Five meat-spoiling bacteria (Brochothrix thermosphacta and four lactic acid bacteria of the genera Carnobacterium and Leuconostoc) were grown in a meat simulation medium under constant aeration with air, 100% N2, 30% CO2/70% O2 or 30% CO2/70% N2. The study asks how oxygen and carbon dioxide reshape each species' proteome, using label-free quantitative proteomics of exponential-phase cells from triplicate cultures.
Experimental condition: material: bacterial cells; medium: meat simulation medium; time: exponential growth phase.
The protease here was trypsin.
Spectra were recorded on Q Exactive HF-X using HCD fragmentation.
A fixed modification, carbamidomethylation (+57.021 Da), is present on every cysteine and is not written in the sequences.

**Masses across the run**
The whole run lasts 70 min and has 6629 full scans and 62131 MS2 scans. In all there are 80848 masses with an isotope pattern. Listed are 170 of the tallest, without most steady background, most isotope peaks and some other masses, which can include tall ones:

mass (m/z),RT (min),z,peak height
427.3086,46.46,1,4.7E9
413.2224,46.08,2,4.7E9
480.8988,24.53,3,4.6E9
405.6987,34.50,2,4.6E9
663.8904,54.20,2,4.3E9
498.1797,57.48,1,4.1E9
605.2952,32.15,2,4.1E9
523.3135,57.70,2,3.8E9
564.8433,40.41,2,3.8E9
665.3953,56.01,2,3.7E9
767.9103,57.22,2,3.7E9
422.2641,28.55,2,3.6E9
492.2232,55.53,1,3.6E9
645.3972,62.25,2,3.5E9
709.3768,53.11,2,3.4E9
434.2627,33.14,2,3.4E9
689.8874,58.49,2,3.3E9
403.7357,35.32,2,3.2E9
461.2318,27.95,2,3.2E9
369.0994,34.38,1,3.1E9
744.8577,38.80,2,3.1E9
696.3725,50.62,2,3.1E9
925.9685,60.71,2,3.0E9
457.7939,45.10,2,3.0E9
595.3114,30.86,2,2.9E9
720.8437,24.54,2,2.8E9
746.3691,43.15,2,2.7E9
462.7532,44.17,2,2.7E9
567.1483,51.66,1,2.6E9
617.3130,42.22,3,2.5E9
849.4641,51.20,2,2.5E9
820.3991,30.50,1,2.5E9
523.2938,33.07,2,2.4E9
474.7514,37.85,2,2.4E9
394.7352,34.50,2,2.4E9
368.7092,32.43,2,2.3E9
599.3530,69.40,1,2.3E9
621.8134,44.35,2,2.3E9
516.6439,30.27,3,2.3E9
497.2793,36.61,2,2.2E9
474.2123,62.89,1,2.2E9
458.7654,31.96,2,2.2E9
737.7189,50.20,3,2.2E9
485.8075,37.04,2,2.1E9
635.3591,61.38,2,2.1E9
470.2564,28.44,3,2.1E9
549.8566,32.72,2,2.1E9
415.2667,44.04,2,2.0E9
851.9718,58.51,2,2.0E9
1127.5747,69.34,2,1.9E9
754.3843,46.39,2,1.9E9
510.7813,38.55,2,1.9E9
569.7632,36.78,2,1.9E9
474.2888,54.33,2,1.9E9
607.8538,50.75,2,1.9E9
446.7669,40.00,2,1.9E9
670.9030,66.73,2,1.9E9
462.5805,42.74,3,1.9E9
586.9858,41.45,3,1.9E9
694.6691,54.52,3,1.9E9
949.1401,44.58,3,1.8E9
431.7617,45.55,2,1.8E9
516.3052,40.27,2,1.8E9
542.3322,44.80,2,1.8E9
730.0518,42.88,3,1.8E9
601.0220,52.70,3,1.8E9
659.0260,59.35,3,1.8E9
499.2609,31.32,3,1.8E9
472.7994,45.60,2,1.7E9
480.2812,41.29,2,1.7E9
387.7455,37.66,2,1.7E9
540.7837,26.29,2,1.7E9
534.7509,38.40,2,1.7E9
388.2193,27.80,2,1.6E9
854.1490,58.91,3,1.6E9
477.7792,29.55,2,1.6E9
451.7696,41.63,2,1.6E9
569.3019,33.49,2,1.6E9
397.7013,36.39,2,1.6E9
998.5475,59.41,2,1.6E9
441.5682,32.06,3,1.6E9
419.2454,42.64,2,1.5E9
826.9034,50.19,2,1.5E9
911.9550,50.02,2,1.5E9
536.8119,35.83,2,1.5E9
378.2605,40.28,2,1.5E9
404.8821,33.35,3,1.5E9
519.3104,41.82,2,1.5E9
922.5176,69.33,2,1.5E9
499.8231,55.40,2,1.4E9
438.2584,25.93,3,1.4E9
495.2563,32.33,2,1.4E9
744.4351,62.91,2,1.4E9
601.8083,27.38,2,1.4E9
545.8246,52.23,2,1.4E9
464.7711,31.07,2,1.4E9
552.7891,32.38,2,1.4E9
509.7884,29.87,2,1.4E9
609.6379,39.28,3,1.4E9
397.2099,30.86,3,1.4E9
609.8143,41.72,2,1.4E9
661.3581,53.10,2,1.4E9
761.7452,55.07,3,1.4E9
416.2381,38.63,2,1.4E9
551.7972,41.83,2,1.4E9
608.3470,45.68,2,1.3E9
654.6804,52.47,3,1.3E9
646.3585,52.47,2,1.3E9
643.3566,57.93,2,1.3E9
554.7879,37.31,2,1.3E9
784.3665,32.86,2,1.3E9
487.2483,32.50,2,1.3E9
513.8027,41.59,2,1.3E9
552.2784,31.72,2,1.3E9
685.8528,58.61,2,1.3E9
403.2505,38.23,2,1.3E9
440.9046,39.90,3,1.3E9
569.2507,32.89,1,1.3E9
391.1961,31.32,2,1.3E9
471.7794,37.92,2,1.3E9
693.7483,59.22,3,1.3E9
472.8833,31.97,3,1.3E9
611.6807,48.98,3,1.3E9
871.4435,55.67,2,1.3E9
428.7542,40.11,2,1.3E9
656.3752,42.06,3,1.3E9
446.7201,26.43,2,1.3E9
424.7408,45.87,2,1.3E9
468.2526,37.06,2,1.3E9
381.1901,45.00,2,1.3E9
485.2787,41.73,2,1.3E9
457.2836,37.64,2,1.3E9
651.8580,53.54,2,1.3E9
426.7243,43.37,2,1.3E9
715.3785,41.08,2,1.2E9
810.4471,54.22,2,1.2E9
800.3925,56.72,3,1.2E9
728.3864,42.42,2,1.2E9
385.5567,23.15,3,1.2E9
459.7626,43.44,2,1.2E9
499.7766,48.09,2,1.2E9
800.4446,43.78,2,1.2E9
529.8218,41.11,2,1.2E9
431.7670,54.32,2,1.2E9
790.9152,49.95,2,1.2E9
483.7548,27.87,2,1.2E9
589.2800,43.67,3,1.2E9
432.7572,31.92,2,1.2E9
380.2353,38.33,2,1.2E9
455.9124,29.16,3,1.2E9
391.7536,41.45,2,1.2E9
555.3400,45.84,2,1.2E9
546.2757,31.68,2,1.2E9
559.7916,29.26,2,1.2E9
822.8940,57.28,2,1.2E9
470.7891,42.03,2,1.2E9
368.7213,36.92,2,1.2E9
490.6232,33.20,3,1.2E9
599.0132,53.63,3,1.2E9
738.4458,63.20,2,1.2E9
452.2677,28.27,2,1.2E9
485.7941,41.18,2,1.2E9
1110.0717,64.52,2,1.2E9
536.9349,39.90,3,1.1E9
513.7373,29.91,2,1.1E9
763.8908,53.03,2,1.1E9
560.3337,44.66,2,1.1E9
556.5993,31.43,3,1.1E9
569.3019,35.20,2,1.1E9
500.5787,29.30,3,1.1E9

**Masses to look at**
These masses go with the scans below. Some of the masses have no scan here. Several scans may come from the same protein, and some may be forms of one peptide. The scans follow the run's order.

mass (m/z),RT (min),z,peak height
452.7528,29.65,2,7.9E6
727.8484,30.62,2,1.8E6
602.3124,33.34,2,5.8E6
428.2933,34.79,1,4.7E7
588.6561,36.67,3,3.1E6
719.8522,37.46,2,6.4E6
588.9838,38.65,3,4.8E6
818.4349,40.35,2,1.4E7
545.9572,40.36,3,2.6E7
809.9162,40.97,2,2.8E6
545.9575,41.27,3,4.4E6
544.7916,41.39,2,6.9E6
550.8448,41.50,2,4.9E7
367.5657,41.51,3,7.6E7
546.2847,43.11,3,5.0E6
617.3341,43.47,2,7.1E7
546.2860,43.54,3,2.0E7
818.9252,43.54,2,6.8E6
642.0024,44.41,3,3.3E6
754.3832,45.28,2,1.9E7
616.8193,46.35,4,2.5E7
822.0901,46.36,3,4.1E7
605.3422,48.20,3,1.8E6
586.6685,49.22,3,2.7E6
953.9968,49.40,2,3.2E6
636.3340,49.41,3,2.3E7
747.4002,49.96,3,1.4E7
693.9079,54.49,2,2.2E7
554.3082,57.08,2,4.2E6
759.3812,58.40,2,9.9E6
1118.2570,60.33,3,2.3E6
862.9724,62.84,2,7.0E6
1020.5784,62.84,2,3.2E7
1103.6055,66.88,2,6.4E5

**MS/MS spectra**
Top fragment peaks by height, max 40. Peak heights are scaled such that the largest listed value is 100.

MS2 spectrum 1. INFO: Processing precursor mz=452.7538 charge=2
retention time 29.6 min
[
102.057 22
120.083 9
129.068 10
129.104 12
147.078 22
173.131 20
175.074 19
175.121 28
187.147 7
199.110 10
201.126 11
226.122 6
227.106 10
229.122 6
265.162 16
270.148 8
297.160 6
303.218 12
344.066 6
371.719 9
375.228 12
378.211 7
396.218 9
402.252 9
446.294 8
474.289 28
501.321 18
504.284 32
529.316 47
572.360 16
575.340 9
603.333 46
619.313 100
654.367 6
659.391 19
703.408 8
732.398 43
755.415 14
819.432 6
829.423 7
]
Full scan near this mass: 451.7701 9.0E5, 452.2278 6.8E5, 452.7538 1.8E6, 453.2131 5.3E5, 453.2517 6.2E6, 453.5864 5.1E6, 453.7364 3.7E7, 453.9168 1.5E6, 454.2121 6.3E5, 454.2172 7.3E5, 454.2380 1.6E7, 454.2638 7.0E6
Best hit: GSTSAVNIR
How sure: probable
Ions assigned:
y1	175.121
y7-18(2+)	371.719
y3	402.252
y4	501.321
y5	572.360
y6	659.391
Probable co-eluting peptide: SSIDETVR (2+, m/z 453.74): b2 175.074, y4 504.284, y5 619.313, y6 732.398, y7 819.432

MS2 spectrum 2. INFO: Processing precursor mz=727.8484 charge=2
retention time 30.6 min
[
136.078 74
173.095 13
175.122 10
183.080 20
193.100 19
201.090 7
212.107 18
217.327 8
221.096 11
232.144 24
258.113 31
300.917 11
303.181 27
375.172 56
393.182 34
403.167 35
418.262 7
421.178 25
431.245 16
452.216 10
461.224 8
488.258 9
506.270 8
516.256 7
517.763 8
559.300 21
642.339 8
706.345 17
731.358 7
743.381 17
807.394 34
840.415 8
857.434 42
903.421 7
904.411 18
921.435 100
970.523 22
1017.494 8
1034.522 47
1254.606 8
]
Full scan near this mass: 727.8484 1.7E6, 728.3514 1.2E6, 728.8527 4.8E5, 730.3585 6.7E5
Best hit: EAGYINTM(ox)QQAGR
How sure: confident
Ions assigned:
Imm-Y	136.078
a2	173.095
y1	175.122
b2-18	183.080
int(GY-28)	193.100
b2	201.090
int(GY)	221.096
y2	232.144
b3	258.113
y3	303.181
a4	393.182
b4-18	403.167
b4	421.178
y4	431.245
y8-18(2+)	452.216
y8(2+)	461.224
b5-18	516.256
y9(2+)	517.763
y5	559.300
y6-64	642.339
y6	706.345
y7	807.394
y8-64	857.434
y8-18	903.421
y8-17	904.411
y8	921.435
y9-64	970.523
y9-17	1017.494
y9	1034.522
y11	1254.606

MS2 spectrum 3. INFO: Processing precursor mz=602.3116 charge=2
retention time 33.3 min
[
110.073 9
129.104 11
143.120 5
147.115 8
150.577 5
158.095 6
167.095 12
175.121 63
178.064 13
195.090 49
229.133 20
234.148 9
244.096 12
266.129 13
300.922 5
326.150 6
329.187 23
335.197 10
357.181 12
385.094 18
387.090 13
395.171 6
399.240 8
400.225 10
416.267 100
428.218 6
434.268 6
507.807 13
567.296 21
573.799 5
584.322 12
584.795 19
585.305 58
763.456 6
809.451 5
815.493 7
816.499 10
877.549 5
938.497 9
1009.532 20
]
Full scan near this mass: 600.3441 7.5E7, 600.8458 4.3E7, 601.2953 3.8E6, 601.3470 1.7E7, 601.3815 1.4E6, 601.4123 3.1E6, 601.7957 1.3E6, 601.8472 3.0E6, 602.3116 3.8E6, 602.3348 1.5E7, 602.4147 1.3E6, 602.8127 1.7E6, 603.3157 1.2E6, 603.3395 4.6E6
Best hit: GHAEFVEVTSK
How sure: confident
Ions assigned:
Imm-H	110.073
y1-18	129.104
y1	147.115
a2	167.095
b2	195.090
y2	234.148
b3	266.129
y3	335.197
b4	395.171
y4	434.268
y10(2+)	573.799
y7	809.451
y8	938.497
y9	1009.532

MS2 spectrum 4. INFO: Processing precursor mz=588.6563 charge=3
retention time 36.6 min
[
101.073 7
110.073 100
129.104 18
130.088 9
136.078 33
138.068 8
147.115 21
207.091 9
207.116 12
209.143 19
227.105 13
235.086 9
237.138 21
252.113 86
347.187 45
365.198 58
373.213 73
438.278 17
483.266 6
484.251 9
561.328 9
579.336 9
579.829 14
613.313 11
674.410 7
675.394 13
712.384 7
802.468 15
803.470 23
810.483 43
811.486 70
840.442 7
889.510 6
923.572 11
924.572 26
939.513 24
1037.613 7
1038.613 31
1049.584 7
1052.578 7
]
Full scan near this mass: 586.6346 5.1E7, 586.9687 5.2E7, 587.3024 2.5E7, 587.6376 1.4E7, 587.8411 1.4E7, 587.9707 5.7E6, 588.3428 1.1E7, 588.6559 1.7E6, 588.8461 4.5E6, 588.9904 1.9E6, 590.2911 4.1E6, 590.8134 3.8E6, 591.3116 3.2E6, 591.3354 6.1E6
Best hit: KNGQNAVYTIDIDGKK
How sure: probable
Ions assigned:
Imm-Q	101.073
y1-18	129.104
y1-17	130.088
Imm-Y	136.078
y1	147.115
b6	613.313
b7	712.384
y8	889.510
y9	1052.578
Probable co-eluting peptide: HNIPVLQPEK (2+, m/z 587.84): b2 252.113, b3 365.198, y3 373.213, b6 674.410, b7 802.468, y7 810.483, y8 923.572, y9 1037.613

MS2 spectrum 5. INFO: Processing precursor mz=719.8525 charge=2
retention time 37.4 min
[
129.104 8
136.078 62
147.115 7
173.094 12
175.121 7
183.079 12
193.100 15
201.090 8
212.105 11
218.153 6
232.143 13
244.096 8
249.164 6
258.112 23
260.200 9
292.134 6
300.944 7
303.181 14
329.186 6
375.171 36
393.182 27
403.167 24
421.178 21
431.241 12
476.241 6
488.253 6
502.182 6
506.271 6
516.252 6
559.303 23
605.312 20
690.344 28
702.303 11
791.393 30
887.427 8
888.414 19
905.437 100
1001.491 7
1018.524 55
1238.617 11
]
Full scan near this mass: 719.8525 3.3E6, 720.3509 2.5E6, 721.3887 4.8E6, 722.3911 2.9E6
Relative to scan 2, the neutral mass is about 15.99 Da lighter. Shared peaks include that scan's b2, b3, b4, y1, y2, y3, y4 and y5. Shifted by that mass: that scan's y6 to 690.344, y7 to 791.393, y8 to 905.437, y9 to 1018.524, y11 to 1238.617.
Best hit: EAGYINTMQQAGR
How sure: confident
Ions assigned:
Imm-Y	136.078
a2	173.094
y1	175.121
b2-18	183.079
b2	201.090
y2	232.143
b3	258.112
int(AGY)	292.134
y3	303.181
int(INT)	329.186
a4	393.182
b4-18	403.167
b4	421.178
y4	431.241
b5-18	516.252
y5	559.303
y6	690.344
y7	791.393
y8-18	887.427
y8-17	888.414
y8	905.437
y9-17	1001.491
y9	1018.524
y11	1238.617

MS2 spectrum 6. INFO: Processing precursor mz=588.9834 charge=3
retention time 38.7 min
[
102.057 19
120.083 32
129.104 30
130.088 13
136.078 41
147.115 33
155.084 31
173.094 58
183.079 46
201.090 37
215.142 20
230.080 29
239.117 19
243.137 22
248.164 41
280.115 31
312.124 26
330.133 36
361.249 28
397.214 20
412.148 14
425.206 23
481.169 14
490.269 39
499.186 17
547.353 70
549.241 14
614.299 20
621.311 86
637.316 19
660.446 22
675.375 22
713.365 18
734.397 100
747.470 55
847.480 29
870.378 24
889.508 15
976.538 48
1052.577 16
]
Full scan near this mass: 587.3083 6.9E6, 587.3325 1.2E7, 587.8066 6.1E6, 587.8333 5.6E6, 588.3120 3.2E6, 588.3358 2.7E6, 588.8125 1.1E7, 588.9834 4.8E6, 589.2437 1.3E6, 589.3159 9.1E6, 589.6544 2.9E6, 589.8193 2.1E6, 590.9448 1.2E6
Against scan 4, the neutral mass is about 0.98 Da heavier. Shared peaks include scan 4's y1, y8 and y9. Shifted by that mass: that scan's b6 to 614.299, b7 to 713.365.
Best hit: KN(deam)GQNAVYTIDIDGKK
How sure: likely
Could also be: KNGQN(deam)AVYTIDIDGKK (unlikely)
Ions assigned (first sequence):
y1-18	129.104
y1-17	130.088
Imm-Y	136.078
y1	147.115
b6	614.299
y6	675.375
b7	713.365
y8	889.508
y9	1052.577

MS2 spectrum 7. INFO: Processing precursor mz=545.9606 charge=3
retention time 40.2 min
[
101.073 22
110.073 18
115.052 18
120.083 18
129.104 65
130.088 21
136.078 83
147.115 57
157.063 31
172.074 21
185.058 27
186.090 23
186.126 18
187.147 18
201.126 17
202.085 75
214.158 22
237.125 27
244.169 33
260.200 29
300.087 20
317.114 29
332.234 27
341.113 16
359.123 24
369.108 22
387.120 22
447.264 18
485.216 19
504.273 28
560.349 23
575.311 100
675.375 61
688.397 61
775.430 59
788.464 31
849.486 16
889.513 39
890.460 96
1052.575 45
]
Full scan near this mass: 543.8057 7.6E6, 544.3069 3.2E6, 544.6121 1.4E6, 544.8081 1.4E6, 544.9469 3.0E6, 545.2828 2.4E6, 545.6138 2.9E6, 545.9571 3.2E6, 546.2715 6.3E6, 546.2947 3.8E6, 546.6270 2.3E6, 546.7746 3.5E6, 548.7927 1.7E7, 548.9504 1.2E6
Compared with scan 4, the neutral mass is about 128.09 Da lighter. Shared peaks include scan 4's y1, y8 and y9. Shifted by that mass: scan 4's b6 to 485.216 (b5 here).
Best hit: NGQNAVYTIDIDGKK
How sure: probable
Ions assigned:
Imm-Q	101.073
y1-18	129.104
y1-17	130.088
Imm-Y	136.078
y1	147.115
b2	172.074
y3	332.234
y4	447.264
b5	485.216
y5	560.349
y6	675.375
y7	788.464
y8	889.513
y9	1052.575

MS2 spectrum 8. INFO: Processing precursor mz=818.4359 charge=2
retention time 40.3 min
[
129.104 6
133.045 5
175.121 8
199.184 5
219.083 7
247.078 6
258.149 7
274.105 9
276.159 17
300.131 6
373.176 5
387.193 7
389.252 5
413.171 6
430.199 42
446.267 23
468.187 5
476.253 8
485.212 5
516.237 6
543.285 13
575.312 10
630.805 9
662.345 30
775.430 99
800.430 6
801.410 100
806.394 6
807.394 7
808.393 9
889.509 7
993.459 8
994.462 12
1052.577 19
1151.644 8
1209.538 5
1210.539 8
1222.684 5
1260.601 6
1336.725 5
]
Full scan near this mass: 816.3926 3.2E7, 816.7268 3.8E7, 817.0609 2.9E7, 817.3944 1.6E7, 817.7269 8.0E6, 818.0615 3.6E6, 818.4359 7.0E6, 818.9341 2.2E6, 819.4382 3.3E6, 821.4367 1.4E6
Same neutral mass as scan 7, at another charge and at about the same time. Recurring here: scan 7's b5, y8 and y9.
Best hit: NGQNAVYTIDIDGKK
How sure: probable
Ions assigned:
y1-18	129.104
b3	300.131
b5-17	468.187
b5	485.212
y8	889.509
y9	1052.577
y10	1151.644
y11	1222.684
y12	1336.725

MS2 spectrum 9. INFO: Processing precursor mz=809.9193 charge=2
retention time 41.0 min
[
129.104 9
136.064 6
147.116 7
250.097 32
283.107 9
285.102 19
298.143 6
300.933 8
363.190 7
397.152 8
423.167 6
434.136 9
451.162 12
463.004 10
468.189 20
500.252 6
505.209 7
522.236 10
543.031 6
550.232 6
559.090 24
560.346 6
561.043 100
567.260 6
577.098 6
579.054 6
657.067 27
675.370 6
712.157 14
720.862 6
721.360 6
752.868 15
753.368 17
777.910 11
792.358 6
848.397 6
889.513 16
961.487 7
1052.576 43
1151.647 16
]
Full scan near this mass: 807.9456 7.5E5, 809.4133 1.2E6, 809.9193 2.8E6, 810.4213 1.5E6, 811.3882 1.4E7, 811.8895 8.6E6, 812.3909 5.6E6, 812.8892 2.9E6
Best hit: N(-nh3)GQNAVYTIDIDGKK
How sure: possible
Could also be: NGQ(-nh3)NAVYTIDIDGKK (unlikely); NGQN(-nh3)AVYTIDIDGKK (unlikely)
Ions assigned (first sequence):
y1-18	129.104
y1	147.116
b3	283.107
b4	397.152
b5-17	451.162
b5	468.189
b6-17	550.232
y5	560.346
b6	567.260
y6	675.370
y8	889.513
y9	1052.576
y10	1151.647

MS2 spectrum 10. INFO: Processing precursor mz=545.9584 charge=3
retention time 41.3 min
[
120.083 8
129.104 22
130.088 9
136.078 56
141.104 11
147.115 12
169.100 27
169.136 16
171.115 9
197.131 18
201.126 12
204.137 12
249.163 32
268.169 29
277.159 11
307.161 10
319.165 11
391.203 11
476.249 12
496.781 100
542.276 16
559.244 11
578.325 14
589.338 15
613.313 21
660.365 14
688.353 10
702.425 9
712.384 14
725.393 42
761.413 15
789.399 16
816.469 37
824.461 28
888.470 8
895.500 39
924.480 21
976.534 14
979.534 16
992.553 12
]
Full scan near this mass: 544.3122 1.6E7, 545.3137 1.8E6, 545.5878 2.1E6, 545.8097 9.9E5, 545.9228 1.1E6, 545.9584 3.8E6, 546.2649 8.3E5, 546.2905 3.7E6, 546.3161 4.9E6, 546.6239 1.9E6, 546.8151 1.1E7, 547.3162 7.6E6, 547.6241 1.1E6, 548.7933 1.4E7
Compared with scan 4, this peptide measures about 128.09 Da lighter. Recurring here: scan 4's b6, b7 and y1. Moved by the same mass: that scan's y8 to 761.413 (y7 here), y9 to 924.480 (y8 here).
Best hit: KNGQNAVYTIDIDGK
How sure: confident
Ions assigned:
y1-18	129.104
y1-17	130.088
Imm-Y	136.078
y1	147.115
y2	204.137
b6(2+)	307.161
y3	319.165
b5	542.276
b6	613.313
y6	660.365
y13-18(2+)	688.353
b7	712.384
y7	761.413
y8	924.480
Probable co-eluting peptide: VPAVFTASATK (2+, m/z 546.32): b2 197.131, b3 268.169, y6 578.325, y7 725.393, y8 824.461, y9 895.500, y10 992.553

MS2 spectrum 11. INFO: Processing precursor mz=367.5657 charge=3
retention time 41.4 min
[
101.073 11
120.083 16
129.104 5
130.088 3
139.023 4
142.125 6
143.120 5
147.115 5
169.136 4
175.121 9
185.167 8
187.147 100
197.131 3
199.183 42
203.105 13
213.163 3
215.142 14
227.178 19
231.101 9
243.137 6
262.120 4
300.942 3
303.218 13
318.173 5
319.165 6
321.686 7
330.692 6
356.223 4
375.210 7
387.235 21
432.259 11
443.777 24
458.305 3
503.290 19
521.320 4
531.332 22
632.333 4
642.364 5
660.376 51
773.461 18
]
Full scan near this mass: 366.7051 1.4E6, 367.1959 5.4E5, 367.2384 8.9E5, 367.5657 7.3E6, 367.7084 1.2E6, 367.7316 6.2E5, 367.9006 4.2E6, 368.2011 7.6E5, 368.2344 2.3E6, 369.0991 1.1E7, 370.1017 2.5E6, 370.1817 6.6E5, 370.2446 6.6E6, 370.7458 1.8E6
Best hit: TILLEVEKR
How sure: confident
Ions assigned:
y1	175.121
a2	187.147
b2-18	197.131
int(IL-28)	199.183
b2	215.142
int(IL)	227.178
int(LE)	243.137
y2	303.218
y5-18(2+)	321.686
y5(2+)	330.692
int(LLE)	356.223
y6(2+)	387.235
y3	432.259
y7(2+)	443.777
y4	531.332
y5-18	642.364
y5	660.376
y6	773.461

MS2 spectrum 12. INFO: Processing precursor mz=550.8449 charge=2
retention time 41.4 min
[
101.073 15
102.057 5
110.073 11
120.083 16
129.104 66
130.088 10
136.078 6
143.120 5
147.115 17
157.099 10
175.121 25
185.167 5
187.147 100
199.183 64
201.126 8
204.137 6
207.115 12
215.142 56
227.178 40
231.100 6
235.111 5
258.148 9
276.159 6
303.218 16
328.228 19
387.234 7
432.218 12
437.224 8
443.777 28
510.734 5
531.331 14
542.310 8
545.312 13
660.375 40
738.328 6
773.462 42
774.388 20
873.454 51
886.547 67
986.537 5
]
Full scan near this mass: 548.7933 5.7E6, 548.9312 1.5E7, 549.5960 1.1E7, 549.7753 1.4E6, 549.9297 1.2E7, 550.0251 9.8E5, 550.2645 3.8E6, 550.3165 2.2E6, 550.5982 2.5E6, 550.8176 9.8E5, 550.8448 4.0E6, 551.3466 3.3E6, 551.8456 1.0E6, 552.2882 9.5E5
The same neutral mass as scan 11, in a different charge state and at about the same time. Recurring here: that scan's b2, y1, y2, y4, y5, y6, y6(2+) and y7(2+).
Best hit: TILLEVEKR
How sure: confident
Ions assigned:
Imm-E	102.057
y1	175.121
a2	187.147
int(IL-28)	199.183
b2	215.142
int(IL)	227.178
int(EK)	258.148
y2	303.218
b3	328.228
y6(2+)	387.234
y7(2+)	443.777
y4	531.331
y5	660.375
y6	773.462
y7	886.547

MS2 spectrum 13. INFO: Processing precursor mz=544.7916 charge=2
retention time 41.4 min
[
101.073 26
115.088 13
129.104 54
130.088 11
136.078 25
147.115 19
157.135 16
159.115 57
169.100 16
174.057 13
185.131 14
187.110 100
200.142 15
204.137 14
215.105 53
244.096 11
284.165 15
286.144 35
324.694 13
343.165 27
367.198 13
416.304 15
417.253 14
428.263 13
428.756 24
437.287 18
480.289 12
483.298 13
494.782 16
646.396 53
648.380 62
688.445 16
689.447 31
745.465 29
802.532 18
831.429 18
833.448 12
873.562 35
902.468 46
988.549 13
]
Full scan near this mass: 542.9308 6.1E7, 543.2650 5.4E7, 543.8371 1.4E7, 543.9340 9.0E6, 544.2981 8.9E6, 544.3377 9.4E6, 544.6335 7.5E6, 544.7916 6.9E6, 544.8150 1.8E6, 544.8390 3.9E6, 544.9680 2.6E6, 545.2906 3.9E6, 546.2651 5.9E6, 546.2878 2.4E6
Best hit: SVAGEDILER
How sure: probable
Ions assigned:
a2	159.115
b2-18	169.100
b2	187.110
y3	417.253
y7	831.429
y8	902.468

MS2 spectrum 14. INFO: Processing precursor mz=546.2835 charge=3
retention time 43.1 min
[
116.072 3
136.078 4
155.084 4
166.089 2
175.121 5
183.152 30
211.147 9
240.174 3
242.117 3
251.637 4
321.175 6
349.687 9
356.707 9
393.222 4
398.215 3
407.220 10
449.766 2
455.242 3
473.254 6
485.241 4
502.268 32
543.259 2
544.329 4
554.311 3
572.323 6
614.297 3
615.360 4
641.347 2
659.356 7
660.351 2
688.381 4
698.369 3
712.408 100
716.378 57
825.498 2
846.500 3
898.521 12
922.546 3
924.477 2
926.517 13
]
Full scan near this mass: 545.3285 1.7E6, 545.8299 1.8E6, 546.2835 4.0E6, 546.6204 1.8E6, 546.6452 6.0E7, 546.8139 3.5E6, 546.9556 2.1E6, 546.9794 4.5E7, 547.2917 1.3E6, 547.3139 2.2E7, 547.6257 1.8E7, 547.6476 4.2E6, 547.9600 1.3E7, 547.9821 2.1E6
Best hit: unidentified

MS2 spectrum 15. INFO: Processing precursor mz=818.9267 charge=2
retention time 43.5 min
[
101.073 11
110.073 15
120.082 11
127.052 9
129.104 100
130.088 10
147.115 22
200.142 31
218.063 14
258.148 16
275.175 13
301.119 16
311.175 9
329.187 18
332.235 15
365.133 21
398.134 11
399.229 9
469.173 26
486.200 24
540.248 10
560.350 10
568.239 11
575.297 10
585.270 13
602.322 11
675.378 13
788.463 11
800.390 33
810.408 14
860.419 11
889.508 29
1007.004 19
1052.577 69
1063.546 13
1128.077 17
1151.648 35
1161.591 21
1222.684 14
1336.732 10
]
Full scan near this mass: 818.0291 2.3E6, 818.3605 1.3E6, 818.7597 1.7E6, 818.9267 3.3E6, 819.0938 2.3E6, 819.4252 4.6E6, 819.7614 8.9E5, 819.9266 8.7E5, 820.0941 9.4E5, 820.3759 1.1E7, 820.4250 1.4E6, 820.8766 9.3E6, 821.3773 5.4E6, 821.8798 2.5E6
Compared with scan 7, the neutral mass is about 0.98 Da heavier. The peaks in common include that scan's y1, y3, y5, y6, y7, y8 and y9. Shifted by that mass: scan 7's b5 to 486.200.
Best hit: N(deam)GQNAVYTIDIDGKK
How sure: probable
Could also be: NGQ(deam)NAVYTIDIDGKK (unlikely)
Ions assigned (first sequence):
Imm-Q	101.073
y1-18	129.104
y1-17	130.088
y1	147.115
b3	301.119
y3	332.235
b4-17	398.134
b5-17	469.173
b5	486.200
y5	560.350
b6-17	568.239
b6	585.270
y6	675.378
y7	788.463
prec-17(2+)	810.408
y8	889.508
y9	1052.577
y10	1151.648
y11	1222.684
y12	1336.732

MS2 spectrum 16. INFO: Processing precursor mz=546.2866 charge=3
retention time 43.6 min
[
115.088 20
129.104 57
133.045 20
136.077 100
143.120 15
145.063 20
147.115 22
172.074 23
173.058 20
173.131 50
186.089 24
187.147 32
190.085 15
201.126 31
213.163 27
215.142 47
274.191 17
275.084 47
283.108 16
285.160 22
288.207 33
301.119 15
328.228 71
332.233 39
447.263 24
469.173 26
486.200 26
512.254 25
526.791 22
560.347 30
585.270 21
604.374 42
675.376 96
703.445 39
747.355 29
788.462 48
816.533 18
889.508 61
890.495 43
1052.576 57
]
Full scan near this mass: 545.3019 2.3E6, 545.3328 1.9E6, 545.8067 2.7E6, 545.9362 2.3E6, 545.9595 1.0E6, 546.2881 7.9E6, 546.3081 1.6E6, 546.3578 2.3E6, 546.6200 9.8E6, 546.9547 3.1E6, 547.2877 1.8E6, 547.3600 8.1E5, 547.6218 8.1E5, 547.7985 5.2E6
Same neutral mass as scan 15, at another charge and at about the same time. The peaks in common include scan 15's b6, y1, y3, y5, y6, y7, y8 and y9.
Best hit: N(deam)GQNAVYTIDIDGKK
How sure: probable
Ions assigned:
y1-18	129.104
Imm-Y	136.077
a2	145.063
y1	147.115
b2	173.058
int(GQ)	186.089
int(TI-28)	187.147
int(TI)	215.142
b3-18	283.108
int(NAV)	285.160
b3	301.119
y3	332.233
y4	447.263
b5-17	469.173
b5	486.200
y9(2+)	526.791
y5	560.347
b6	585.270
y6	675.376
y7	788.462
y8	889.508
y9	1052.576

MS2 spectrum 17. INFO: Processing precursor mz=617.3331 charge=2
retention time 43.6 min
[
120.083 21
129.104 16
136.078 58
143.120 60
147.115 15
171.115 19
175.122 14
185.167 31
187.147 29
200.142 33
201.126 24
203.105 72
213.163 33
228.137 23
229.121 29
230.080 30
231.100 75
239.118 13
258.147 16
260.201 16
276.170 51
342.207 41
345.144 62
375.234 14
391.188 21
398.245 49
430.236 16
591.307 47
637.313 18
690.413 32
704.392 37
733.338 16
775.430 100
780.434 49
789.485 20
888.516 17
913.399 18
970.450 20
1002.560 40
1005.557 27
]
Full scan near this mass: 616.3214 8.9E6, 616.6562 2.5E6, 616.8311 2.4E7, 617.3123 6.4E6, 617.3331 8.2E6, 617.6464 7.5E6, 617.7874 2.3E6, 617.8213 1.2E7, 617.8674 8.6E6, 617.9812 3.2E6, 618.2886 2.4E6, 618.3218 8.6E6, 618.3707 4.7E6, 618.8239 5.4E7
Best hit: TENIAISIDEK at M+1
How sure: confident
Ions assigned:
y1-18	129.104
y1	147.115
a2	203.105
b2	231.100
y2-18	258.147
b3	345.144
y3	391.188
y5	591.307
y6	704.392
y7	775.430
y8	888.516
y9	1002.560

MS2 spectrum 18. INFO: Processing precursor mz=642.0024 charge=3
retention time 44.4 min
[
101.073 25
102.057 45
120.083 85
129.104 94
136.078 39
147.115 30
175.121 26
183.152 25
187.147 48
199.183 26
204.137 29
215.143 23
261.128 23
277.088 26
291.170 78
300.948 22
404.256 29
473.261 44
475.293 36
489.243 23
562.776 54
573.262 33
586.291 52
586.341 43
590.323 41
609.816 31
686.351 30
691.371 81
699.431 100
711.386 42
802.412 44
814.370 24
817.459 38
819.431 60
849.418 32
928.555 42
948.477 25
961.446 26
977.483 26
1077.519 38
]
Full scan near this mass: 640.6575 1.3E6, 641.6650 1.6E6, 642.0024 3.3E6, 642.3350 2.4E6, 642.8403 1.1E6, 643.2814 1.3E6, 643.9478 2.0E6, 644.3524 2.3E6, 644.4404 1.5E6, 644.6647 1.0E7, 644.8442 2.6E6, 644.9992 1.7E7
Best hit: KMNVLLM(ox)EEQTDALSGK at M+1
How sure: confident
Ions assigned:
Imm-Q	101.073
Imm-E	102.057
y1-18	129.104
y1	147.115
y2	204.137
y3	291.170
y4	404.256
b4	473.261
y5	475.293
b5	586.341
y6	590.323
y7	691.371
b6	699.431
y8-17	802.412
y8	819.431
y9	948.477
y10	1077.519

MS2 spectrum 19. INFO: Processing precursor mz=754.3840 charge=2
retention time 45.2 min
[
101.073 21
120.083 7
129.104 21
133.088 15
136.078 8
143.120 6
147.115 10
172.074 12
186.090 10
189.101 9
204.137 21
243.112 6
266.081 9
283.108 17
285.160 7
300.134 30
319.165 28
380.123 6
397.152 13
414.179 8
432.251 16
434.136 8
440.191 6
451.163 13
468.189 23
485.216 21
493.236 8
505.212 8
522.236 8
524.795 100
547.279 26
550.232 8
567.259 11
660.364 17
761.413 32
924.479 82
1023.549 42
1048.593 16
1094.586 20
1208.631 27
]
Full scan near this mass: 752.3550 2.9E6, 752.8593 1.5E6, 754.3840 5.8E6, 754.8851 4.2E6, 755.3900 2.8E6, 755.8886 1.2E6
Relative to scan 10, this peptide measures about 128.10 Da lighter. The peaks in common include that scan's y1, y2, y3, y6, y7 and y8. Moved by the same mass: that scan's b5 to 414.179 (b4 here), b6 to 485.216 (b5 here).
Best hit: NGQNAVYTIDIDGK
How sure: confident
Ions assigned:
Imm-Q	101.073
y1-18	129.104
Imm-Y	136.078
y1	147.115
b2	172.074
int(GQ)	186.090
y2	204.137
int(QN)	243.112
b3-17	283.108
int(NAV)	285.160
b3	300.134
y3	319.165
b4-17	397.152
b4	414.179
y4	432.251
b5-17	468.189
b5	485.216
int(YTID)	493.236
y5	547.279
b6-17	567.259
y6	660.364
y7	761.413
y8	924.479
y9	1023.549
y10	1094.586
y11	1208.631

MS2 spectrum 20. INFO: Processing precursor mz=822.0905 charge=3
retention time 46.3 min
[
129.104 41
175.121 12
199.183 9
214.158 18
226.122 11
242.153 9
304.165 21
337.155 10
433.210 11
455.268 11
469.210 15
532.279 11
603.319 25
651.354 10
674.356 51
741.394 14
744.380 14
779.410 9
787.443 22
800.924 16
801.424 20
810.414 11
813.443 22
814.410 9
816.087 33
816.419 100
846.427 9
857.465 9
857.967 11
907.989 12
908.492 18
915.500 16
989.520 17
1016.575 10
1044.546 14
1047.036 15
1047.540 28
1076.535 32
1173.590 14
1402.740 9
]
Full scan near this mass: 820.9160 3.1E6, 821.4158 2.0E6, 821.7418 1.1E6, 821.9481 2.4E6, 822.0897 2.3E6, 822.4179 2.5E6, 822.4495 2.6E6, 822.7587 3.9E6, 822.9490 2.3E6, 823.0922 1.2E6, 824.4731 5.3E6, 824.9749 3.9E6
Best hit: ENKDYTILADKEEQIAAVEER
How sure: confident
Ions assigned:
y1	175.121
int(QI-28)	214.158
int(QI)	242.153
y2	304.165
y3	433.210
b4-18	469.210
y4	532.279
y5	603.319
y6	674.356
y13(2+)	744.380
y7	787.443
y14(2+)	800.924
y14(2+)+i	801.424
prec-18(3+)	816.087
prec-17(3+)	816.419
y15(2+)	857.465
y15(2+)+i	857.967
y16(2+)	907.989
y16(2+)+i	908.492
y8	915.500
y17(2+)	989.520
y9	1044.546
y18(2+)	1047.036
y18(2+)+i	1047.540
y10	1173.590

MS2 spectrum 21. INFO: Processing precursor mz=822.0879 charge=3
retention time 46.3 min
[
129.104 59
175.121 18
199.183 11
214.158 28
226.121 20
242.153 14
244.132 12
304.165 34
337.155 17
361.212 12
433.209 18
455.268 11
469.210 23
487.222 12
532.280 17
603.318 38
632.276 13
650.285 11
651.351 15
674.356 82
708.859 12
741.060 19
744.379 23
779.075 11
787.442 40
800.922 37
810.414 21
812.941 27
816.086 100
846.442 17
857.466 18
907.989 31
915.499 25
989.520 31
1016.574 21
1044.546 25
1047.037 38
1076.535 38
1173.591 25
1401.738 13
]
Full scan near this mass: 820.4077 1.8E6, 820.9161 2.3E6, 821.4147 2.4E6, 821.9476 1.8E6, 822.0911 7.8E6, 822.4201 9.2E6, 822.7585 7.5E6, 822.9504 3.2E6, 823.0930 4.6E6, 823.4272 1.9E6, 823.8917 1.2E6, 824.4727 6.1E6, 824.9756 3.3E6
Same precursor as scan 20 and at about the same time. Shared peaks include that scan's y9, y10, y13(2+), y14(2+), y15(2+), y16(2+), y17(2+) and y18(2+).
Best hit: ENKDYTILADKEEQIAAVEER
How sure: confident
Ions assigned:
y1	175.121
int(QI-28)	214.158
int(QI)	242.153
int(KD)	244.132
y2	304.165
y3	433.209
b4-18	469.210
b4	487.222
y4	532.280
y5	603.318
b5-18	632.276
b5	650.285
y11(2+)	651.351
y6	674.356
y12(2+)	708.859
y19(3+)	741.060
y13(2+)	744.379
y20(3+)	779.075
y7	787.442
y14(2+)	800.922
prec-18(3+)	816.086
y15(2+)	857.466
y16(2+)	907.989
y8	915.499
y17(2+)	989.520
y9	1044.546
y18(2+)	1047.037
y10	1173.591

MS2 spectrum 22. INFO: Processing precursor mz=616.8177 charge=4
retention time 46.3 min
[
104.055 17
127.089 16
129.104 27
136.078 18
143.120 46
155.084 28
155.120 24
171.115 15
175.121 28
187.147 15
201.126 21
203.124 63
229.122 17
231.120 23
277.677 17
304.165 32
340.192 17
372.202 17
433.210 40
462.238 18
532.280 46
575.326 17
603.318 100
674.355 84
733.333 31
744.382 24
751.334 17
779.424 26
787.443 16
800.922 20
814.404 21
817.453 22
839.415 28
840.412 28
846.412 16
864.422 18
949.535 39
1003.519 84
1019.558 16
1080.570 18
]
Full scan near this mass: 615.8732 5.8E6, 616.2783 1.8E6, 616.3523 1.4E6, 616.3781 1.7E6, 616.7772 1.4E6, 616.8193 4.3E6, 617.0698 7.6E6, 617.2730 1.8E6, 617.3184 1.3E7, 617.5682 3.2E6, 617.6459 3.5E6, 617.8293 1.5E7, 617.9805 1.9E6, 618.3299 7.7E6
Same neutral mass as scan 21, at another charge and at about the same time. The peaks in common include that scan's y2, y3, y4, y5, y6, y7, y13(2+) and y14(2+).
Best hit: ENKDYTILADKEEQIAAVEER
How sure: confident
Ions assigned:
Imm-Y	136.078
int(AV-28)	143.120
int(AV)	171.115
y1	175.121
int(VE-28)	201.126
int(VE)	229.122
y2	304.165
y3	433.210
y4	532.280
y5	603.318
y6	674.355
y13(2+)	744.382
b6	751.334
y7	787.443
y14(2+)	800.922
b14(2+)	839.415
b7-18	846.412
b7	864.422
Probable co-eluting peptide: VMGEELLTGER (2+, m/z 617.31): b2 231.120, y4 462.238, y5 575.326, y7 817.453, y9 1003.519

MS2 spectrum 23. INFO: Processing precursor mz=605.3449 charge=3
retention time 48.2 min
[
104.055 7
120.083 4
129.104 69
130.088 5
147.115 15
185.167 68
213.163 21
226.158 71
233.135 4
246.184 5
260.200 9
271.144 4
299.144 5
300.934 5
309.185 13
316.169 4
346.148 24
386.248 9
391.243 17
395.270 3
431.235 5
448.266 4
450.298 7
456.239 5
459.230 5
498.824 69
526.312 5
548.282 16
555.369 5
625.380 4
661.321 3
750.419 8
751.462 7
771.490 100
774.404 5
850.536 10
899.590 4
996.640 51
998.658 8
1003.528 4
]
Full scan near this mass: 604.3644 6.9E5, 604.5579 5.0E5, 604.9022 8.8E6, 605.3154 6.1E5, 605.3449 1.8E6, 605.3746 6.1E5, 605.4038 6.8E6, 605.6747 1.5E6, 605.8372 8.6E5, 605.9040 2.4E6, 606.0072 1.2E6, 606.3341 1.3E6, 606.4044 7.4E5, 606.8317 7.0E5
Best hit: no peptide assigned

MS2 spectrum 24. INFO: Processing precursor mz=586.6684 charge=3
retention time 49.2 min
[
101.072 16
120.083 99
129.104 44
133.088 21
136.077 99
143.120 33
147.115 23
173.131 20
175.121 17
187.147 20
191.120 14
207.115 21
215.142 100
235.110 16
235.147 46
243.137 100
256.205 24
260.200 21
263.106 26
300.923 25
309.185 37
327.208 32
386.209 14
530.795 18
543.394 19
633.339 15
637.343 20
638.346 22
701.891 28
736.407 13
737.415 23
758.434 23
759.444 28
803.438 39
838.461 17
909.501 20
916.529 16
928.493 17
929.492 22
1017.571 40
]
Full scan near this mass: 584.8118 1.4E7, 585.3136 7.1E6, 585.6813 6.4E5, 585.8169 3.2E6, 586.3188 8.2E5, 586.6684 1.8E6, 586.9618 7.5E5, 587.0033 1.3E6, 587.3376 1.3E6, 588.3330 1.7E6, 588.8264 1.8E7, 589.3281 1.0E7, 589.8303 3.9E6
Best hit: LEIGQSITIGDLKENK
How sure: probable
Ions assigned:
Imm-Q	101.072
y1-18	129.104
y1	147.115
a2	215.142
b2	243.137
int(IGQS)	386.209
y13(2+)	701.891
y14(2+)	758.434
y7	803.438
y8	916.529
y9	1017.571

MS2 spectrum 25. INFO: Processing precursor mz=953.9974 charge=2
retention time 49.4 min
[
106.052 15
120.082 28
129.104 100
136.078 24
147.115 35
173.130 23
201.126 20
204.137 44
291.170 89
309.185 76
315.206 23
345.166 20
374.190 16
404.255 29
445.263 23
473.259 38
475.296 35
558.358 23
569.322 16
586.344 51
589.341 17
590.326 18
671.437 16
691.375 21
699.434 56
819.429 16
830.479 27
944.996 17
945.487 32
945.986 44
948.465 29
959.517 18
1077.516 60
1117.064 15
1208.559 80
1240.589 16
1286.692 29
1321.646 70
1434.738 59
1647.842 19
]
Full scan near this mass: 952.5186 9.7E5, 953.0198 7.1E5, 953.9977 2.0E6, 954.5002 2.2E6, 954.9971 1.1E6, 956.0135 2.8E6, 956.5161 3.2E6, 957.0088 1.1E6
Best hit: KMNVLLMEEQTDALSGK
How sure: confident
Ions assigned:
y1-18	129.104
y1	147.115
int(LS-28)	173.130
int(LS)	201.126
y2	204.137
y3	291.170
int(MNV)	345.166
b3	374.190
y4	404.255
a4	445.263
b4	473.259
y5	475.296
b5-17	569.322
b5	586.344
y6	590.326
a6	671.437
y7	691.375
b6	699.434
y8	819.429
b7	830.479
prec-18(2+)	944.996
prec-17(2+)	945.487
prec-17(2+)+i	945.986
y9	948.465
b8	959.517
y10	1077.516
y11	1208.559
y12	1321.646
y13	1434.738
y15	1647.842

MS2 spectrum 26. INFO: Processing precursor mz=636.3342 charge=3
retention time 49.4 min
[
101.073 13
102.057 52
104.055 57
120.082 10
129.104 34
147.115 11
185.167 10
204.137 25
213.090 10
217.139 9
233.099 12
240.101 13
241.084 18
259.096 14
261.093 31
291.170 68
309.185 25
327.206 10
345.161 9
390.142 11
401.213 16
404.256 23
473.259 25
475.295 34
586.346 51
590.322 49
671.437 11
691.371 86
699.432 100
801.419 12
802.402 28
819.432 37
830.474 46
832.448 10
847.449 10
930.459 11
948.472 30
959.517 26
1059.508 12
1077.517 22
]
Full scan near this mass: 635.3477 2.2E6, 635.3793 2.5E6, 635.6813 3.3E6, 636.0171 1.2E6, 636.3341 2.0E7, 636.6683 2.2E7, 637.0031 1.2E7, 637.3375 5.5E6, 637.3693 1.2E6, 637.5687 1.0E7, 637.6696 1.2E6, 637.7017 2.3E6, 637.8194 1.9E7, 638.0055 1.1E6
Same neutral mass as scan 25, in a different charge state and at about the same time. Recurring here: that scan's y3, y4, y5, y6, y7, y8, y9 and y10.
Best hit: KMNVLLMEEQTDALSGK
How sure: confident
Ions assigned:
Imm-Q	101.073
Imm-E	102.057
Imm-M	104.055
y1-18	129.104
y1	147.115
y2	204.137
int(ME-28)	233.099
int(EE-18)	241.084
int(EE)	259.096
int(ME)	261.093
y3	291.170
int(NVL)	327.206
int(MNV)	345.161
y8-18(2+)	401.213
y4	404.256
b4	473.259
y5	475.295
b5	586.346
y6	590.322
a6	671.437
y7	691.371
b6	699.432
y8-18	801.419
y8-17	802.402
y8	819.432
b7	830.474
y9-18	930.459
y9	948.472
b8	959.517
y10-18	1059.508
y10	1077.517

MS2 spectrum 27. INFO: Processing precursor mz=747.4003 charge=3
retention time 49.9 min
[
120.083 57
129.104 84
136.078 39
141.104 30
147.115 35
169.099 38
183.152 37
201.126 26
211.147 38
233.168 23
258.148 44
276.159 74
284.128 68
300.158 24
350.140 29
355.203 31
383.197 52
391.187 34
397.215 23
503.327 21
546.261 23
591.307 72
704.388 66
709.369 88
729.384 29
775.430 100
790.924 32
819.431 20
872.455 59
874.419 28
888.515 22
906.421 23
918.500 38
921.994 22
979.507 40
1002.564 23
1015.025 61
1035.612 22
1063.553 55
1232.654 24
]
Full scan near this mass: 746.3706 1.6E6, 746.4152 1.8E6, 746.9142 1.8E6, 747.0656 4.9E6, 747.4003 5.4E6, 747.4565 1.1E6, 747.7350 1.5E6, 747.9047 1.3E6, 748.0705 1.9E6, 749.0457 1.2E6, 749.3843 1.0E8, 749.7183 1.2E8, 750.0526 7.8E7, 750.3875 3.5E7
Best hit: IPADVYGYKTENIAISIDEK at M+1
How sure: confident
Ions assigned:
y1-18	129.104
Imm-Y	136.078
int(PA-28)	141.104
y1	147.115
int(PA)	169.099
a2	183.152
int(IS)	201.126
b2	211.147
y2-18	258.148
y2	276.159
int(PAD)	284.128
int(PADV)	383.197
y3	391.187
b4	397.215
int(PADVY)	546.261
y5	591.307
y6	704.388
y19(3+)	709.369
y7	775.430
y14(2+)	790.924
y15(2+)	872.455
y8	888.515
y16(2+)	921.994
y17(2+)	979.507
y9	1002.564
y18(2+)	1015.025
y19(2+)	1063.553
y11	1232.654

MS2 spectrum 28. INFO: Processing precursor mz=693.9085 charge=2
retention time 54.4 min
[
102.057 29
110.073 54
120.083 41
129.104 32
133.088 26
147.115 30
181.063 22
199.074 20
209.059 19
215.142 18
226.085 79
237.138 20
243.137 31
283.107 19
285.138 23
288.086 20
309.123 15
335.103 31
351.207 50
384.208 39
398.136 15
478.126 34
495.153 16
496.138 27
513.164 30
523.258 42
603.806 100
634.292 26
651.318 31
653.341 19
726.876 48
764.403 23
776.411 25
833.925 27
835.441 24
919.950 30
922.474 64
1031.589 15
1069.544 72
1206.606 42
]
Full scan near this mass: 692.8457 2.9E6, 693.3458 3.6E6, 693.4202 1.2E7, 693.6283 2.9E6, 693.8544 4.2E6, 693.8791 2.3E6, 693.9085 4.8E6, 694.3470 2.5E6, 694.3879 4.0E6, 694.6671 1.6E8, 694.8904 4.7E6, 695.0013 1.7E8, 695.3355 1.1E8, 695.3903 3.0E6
Best hit: LEIGQSITIGDLK
How sure: probable
Ions assigned:
y1	147.115
a2	215.142
b2	243.137
y10	1031.589

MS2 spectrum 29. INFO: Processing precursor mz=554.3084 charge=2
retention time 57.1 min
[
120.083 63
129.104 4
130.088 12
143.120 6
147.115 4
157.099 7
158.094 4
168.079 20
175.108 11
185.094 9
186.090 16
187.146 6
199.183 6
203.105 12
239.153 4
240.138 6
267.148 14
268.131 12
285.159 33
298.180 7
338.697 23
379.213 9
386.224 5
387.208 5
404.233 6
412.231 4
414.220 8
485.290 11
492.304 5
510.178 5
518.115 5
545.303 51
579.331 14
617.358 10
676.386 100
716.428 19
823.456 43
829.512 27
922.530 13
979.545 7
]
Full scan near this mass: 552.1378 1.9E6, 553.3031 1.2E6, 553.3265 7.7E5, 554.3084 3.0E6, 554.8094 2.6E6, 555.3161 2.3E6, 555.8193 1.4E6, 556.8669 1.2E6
Best hit: QGVFPSIFGR
How sure: confident
Ions assigned:
Imm-F	120.083
int(GV-28)	129.104
int(GV)	157.099
a2	158.094
b2-18	168.079
int(PS)	185.094
b2	186.090
b3-18	267.148
b3-17	268.131
b3	285.159
int(PSI)	298.180
y6(2+)	338.697
y3	379.213
y7(2+)	412.231
b4-18	414.220
y4	492.304
prec-18(2+)	545.303
y5	579.331
y6	676.386
y7	823.456
y8	922.530
y9	979.545

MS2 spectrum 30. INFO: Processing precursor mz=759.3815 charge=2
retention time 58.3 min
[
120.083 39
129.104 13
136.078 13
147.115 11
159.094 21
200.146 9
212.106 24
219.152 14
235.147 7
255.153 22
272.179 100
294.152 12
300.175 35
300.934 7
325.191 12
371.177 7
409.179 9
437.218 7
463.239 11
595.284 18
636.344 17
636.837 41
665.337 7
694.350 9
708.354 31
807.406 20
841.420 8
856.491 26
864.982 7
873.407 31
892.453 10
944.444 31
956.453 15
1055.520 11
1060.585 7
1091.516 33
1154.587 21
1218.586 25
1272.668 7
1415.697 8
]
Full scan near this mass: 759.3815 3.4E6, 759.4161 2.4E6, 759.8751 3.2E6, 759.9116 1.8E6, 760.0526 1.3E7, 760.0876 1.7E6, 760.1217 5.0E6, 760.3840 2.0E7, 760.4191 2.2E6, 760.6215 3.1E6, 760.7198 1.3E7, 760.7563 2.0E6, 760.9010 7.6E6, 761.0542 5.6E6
Best hit: WIYVDFVSVDM(ox)K
How sure: confident
Ions assigned:
Imm-F	120.083
y1-18	129.104
Imm-Y	136.078
y1	147.115
Imm-W	159.094
a2	272.179
y2	294.152
b2	300.175
y3	409.179
b3	463.239
y5	595.284
y6	694.350
y7	841.420
y8-64	892.453
y8	956.453
y9	1055.520
y10-64	1154.587
y10	1218.586
Probable co-eluting peptide: LSFM(ox)GLPTPNIFAGGENFHGR (3+, m/z 760.05): b6 665.337, y8 873.407, y9 944.444, y10 1091.516, y13 1415.697

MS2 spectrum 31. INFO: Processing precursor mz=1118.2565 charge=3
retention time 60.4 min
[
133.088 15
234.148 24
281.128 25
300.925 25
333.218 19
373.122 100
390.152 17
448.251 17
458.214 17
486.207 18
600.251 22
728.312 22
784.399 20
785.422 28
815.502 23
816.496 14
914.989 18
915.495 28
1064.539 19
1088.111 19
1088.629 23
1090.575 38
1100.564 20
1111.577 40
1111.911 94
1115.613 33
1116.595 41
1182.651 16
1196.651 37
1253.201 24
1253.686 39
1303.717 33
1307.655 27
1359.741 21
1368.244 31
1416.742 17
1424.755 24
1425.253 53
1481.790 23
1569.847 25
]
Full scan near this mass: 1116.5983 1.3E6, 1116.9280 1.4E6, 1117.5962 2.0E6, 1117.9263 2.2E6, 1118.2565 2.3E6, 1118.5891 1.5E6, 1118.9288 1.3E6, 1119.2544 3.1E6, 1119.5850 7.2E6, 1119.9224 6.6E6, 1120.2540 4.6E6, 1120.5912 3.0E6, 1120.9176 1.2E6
Best hit: QGGM(ox)LNQTLYSTLVSATPDKLPETIEVDVSK at M+2
How sure: possible
Could also be: QGGM(ox)LN(deam)QTLYSTLVSATPDKLPETIEVDVSK at M+1 (unlikely); QGGM(ox)LNQ(deam)TLYSTLVSATPDKLPETIEVDVSK at M+1 (unlikely)
Ions assigned (first sequence):
y2	234.148
y3	333.218
b4-17	373.122
b4	390.152
y4	448.251
b5-17	486.207
b6-17	600.251
b7-17	728.312
y14(2+)	785.422
y17(2+)	914.989
y17(2+)+i	915.495
prec-18(3+)	1111.577
prec-17(3+)	1111.911
y10	1116.595
y22(2+)	1196.651
y23(2+)	1253.201
y24(2+)	1303.717
y26(2+)	1424.755
y26(2+)+i	1425.253
y14	1569.847

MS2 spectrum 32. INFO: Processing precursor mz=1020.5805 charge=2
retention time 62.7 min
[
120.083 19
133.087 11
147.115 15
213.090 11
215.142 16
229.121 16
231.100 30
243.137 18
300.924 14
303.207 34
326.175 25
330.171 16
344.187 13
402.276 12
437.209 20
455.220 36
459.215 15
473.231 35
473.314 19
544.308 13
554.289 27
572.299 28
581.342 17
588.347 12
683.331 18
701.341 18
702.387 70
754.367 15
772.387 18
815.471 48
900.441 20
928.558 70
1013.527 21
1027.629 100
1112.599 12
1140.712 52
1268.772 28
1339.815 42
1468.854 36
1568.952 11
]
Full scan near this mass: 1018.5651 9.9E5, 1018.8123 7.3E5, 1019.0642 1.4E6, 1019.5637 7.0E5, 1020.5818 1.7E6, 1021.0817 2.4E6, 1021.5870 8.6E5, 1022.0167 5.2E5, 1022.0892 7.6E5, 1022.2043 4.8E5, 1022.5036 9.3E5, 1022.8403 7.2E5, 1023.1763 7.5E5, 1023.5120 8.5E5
Best hit: ELTEVEAQIVLINDAVGVK
How sure: confident
Ions assigned:
y1	147.115
int(TE-18)	213.090
a2	215.142
int(EV)	229.121
int(TE)	231.100
b2	243.137
y3	303.207
b3-18	326.175
int(TEV)	330.171
b3	344.187
y4	402.276
b4-18	455.220
int(TEVE)	459.215
b4	473.231
y5	473.314
a5	544.308
b5-18	554.289
b5	572.299
y6	588.347
b6-18	683.331
b6	701.341
y7	702.387
b7-18	754.367
b7	772.387
y8	815.471
b8	900.441
y9	928.558
b9	1013.527
y10	1027.629
b10	1112.599
y11	1140.712
y12	1268.772
y13	1339.815
y14	1468.854

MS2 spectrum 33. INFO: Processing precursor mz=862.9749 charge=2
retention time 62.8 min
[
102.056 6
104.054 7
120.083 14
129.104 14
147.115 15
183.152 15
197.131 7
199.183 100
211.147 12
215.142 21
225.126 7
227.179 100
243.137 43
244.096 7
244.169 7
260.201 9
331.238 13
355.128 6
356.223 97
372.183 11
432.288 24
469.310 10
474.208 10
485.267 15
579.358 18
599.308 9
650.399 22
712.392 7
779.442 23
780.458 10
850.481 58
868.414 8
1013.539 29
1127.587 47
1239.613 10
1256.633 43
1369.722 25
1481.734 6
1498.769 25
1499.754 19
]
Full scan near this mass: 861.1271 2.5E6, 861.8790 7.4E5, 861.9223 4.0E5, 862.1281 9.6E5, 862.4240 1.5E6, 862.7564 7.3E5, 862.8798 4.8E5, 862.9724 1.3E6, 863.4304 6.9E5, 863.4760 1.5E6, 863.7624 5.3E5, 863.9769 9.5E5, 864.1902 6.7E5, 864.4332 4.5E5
Best hit: ILELENYAEAFTALK
How sure: confident
Ions assigned:
Imm-E	102.056
Imm-F	120.083
y1-18	129.104
y1	147.115
a2	199.183
int(LE-28)	215.142
int(LE-18)	225.126
b2	227.179
int(LE)	243.137
int(EN)	244.096
y2	260.201
y3	331.238
b3	356.223
int(ELE)	372.183
y4	432.288
b4	469.310
int(LELE)	485.267
y5	579.358
y6	650.399
b6	712.392
y7	779.442
y8	850.481
y9	1013.539
y10	1127.587
y11-17	1239.613
y11	1256.633
y12	1369.722
y13-17	1481.734
y13	1498.769

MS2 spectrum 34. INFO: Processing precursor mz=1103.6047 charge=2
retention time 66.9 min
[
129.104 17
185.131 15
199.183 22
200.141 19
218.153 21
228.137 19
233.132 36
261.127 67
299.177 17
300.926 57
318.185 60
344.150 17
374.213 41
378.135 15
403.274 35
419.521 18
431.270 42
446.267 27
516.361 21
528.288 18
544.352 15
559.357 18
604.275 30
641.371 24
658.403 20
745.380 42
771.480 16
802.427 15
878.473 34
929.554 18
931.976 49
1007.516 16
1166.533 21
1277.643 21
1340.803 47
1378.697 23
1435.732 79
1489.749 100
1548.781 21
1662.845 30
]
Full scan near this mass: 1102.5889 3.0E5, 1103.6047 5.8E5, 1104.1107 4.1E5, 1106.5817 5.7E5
Best hit: LFGLINIGTGNVEGFDIDIAK
How sure: confident
Ions assigned:
y1-18	129.104
y2-18	200.141
y2	218.153
b3	318.185
int(DID)	344.150
a4	403.274
b4	431.270
y4	446.267
a5	516.361
b5	544.352
y5	559.357
b6-17	641.371
b6	658.403
b7	771.480
y8	878.473
b9	929.554
y9	1007.516
y12	1277.643
y13	1378.697
y14	1435.732
y15	1548.781
y16	1662.845

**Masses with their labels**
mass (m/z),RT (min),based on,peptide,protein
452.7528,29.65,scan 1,GSTSAVNIR,Transporter substrate-binding domain-containing protein (A0AAW9JKJ9)
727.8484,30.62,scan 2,EAGYINTM(ox)QQAGR,LacI family DNA-binding transcriptional regulator (A0AAW9JQ64)
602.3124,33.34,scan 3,GHAEFVEVTSK,Transporter substrate-binding domain-containing protein (A0AAW9JKJ9)
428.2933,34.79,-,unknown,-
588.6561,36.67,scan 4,KNGQNAVYTIDIDGKK,rplY
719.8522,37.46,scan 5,EAGYINTMQQAGR,LacI family DNA-binding transcriptional regulator (A0AAW9JQ64)
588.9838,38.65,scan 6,KN(deam)GQNAVYTIDIDGKK (site uncertain),rplY
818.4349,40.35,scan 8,NGQNAVYTIDIDGKK,rplY
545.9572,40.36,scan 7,NGQNAVYTIDIDGKK,rplY
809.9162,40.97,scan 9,N(-nh3)GQNAVYTIDIDGKK (only a guess),"rplY, if the peptide is right"
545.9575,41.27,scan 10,KNGQNAVYTIDIDGK,rplY
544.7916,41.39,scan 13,SVAGEDILER,Transporter substrate-binding domain-containing protein (A0AAW9JKJ9)
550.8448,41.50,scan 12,TILLEVEKR,rplY
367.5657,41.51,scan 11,TILLEVEKR,rplY
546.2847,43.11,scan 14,unknown,-
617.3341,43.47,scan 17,TENIAISIDEK at M+1,rplY
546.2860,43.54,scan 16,N(deam)GQNAVYTIDIDGKK,rplY
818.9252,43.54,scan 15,N(deam)GQNAVYTIDIDGKK (site uncertain),rplY
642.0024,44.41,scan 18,KMNVLLM(ox)EEQTDALSGK at M+1,rplY
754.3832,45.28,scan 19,NGQNAVYTIDIDGK,rplY
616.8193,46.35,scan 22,ENKDYTILADKEEQIAAVEER,rplY
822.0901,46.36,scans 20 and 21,ENKDYTILADKEEQIAAVEER,rplY
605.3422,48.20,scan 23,unknown,-
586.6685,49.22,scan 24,LEIGQSITIGDLKENK,rplY
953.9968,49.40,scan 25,KMNVLLMEEQTDALSGK,rplY
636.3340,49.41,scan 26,KMNVLLMEEQTDALSGK,rplY
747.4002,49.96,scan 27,IPADVYGYKTENIAISIDEK at M+1,rplY
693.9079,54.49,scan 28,LEIGQSITIGDLK,rplY
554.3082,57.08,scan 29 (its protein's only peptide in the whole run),QGVFPSIFGR,arcD (rests on one peptide)
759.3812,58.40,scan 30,WIYVDFVSVDM(ox)K,rplY
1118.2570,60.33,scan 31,QGGM(ox)LNQTLYSTLVSATPDKLPETIEVDVSK at M+2 (uncertain),rplY
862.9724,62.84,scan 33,ILELENYAEAFTALK,Transporter substrate-binding domain-containing protein (A0AAW9JKJ9)
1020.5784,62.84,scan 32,ELTEVEAQIVLINDAVGVK,rplY
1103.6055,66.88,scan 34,LFGLINIGTGNVEGFDIDIAK,Transporter substrate-binding domain-containing protein (A0AAW9JKJ9)

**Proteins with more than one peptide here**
- Scans 1, 3, 13, 33 and 34: 5 peptides of Transporter substrate-binding domain-containing protein (RAK27_00100, A0AAW9JKJ9). These scans cover residues 28-37, 54-74, 85-95, 161-169 and 177-191 of its 265 residues.
- Scans 4, 6, 7, 8, 10, 11, 12, 15, 16, 17, 18, 19, 20, 21, 22, 24, 25, 26, 27, 28, 30, 31 and 32: 14 peptides of Large ribosomal subunit protein bL25 (rplY, A0AAW9JXA6). These scans cover residues 2-10, 27-46 and 54-181 of its 196 residues. Scan 9 may belong here too.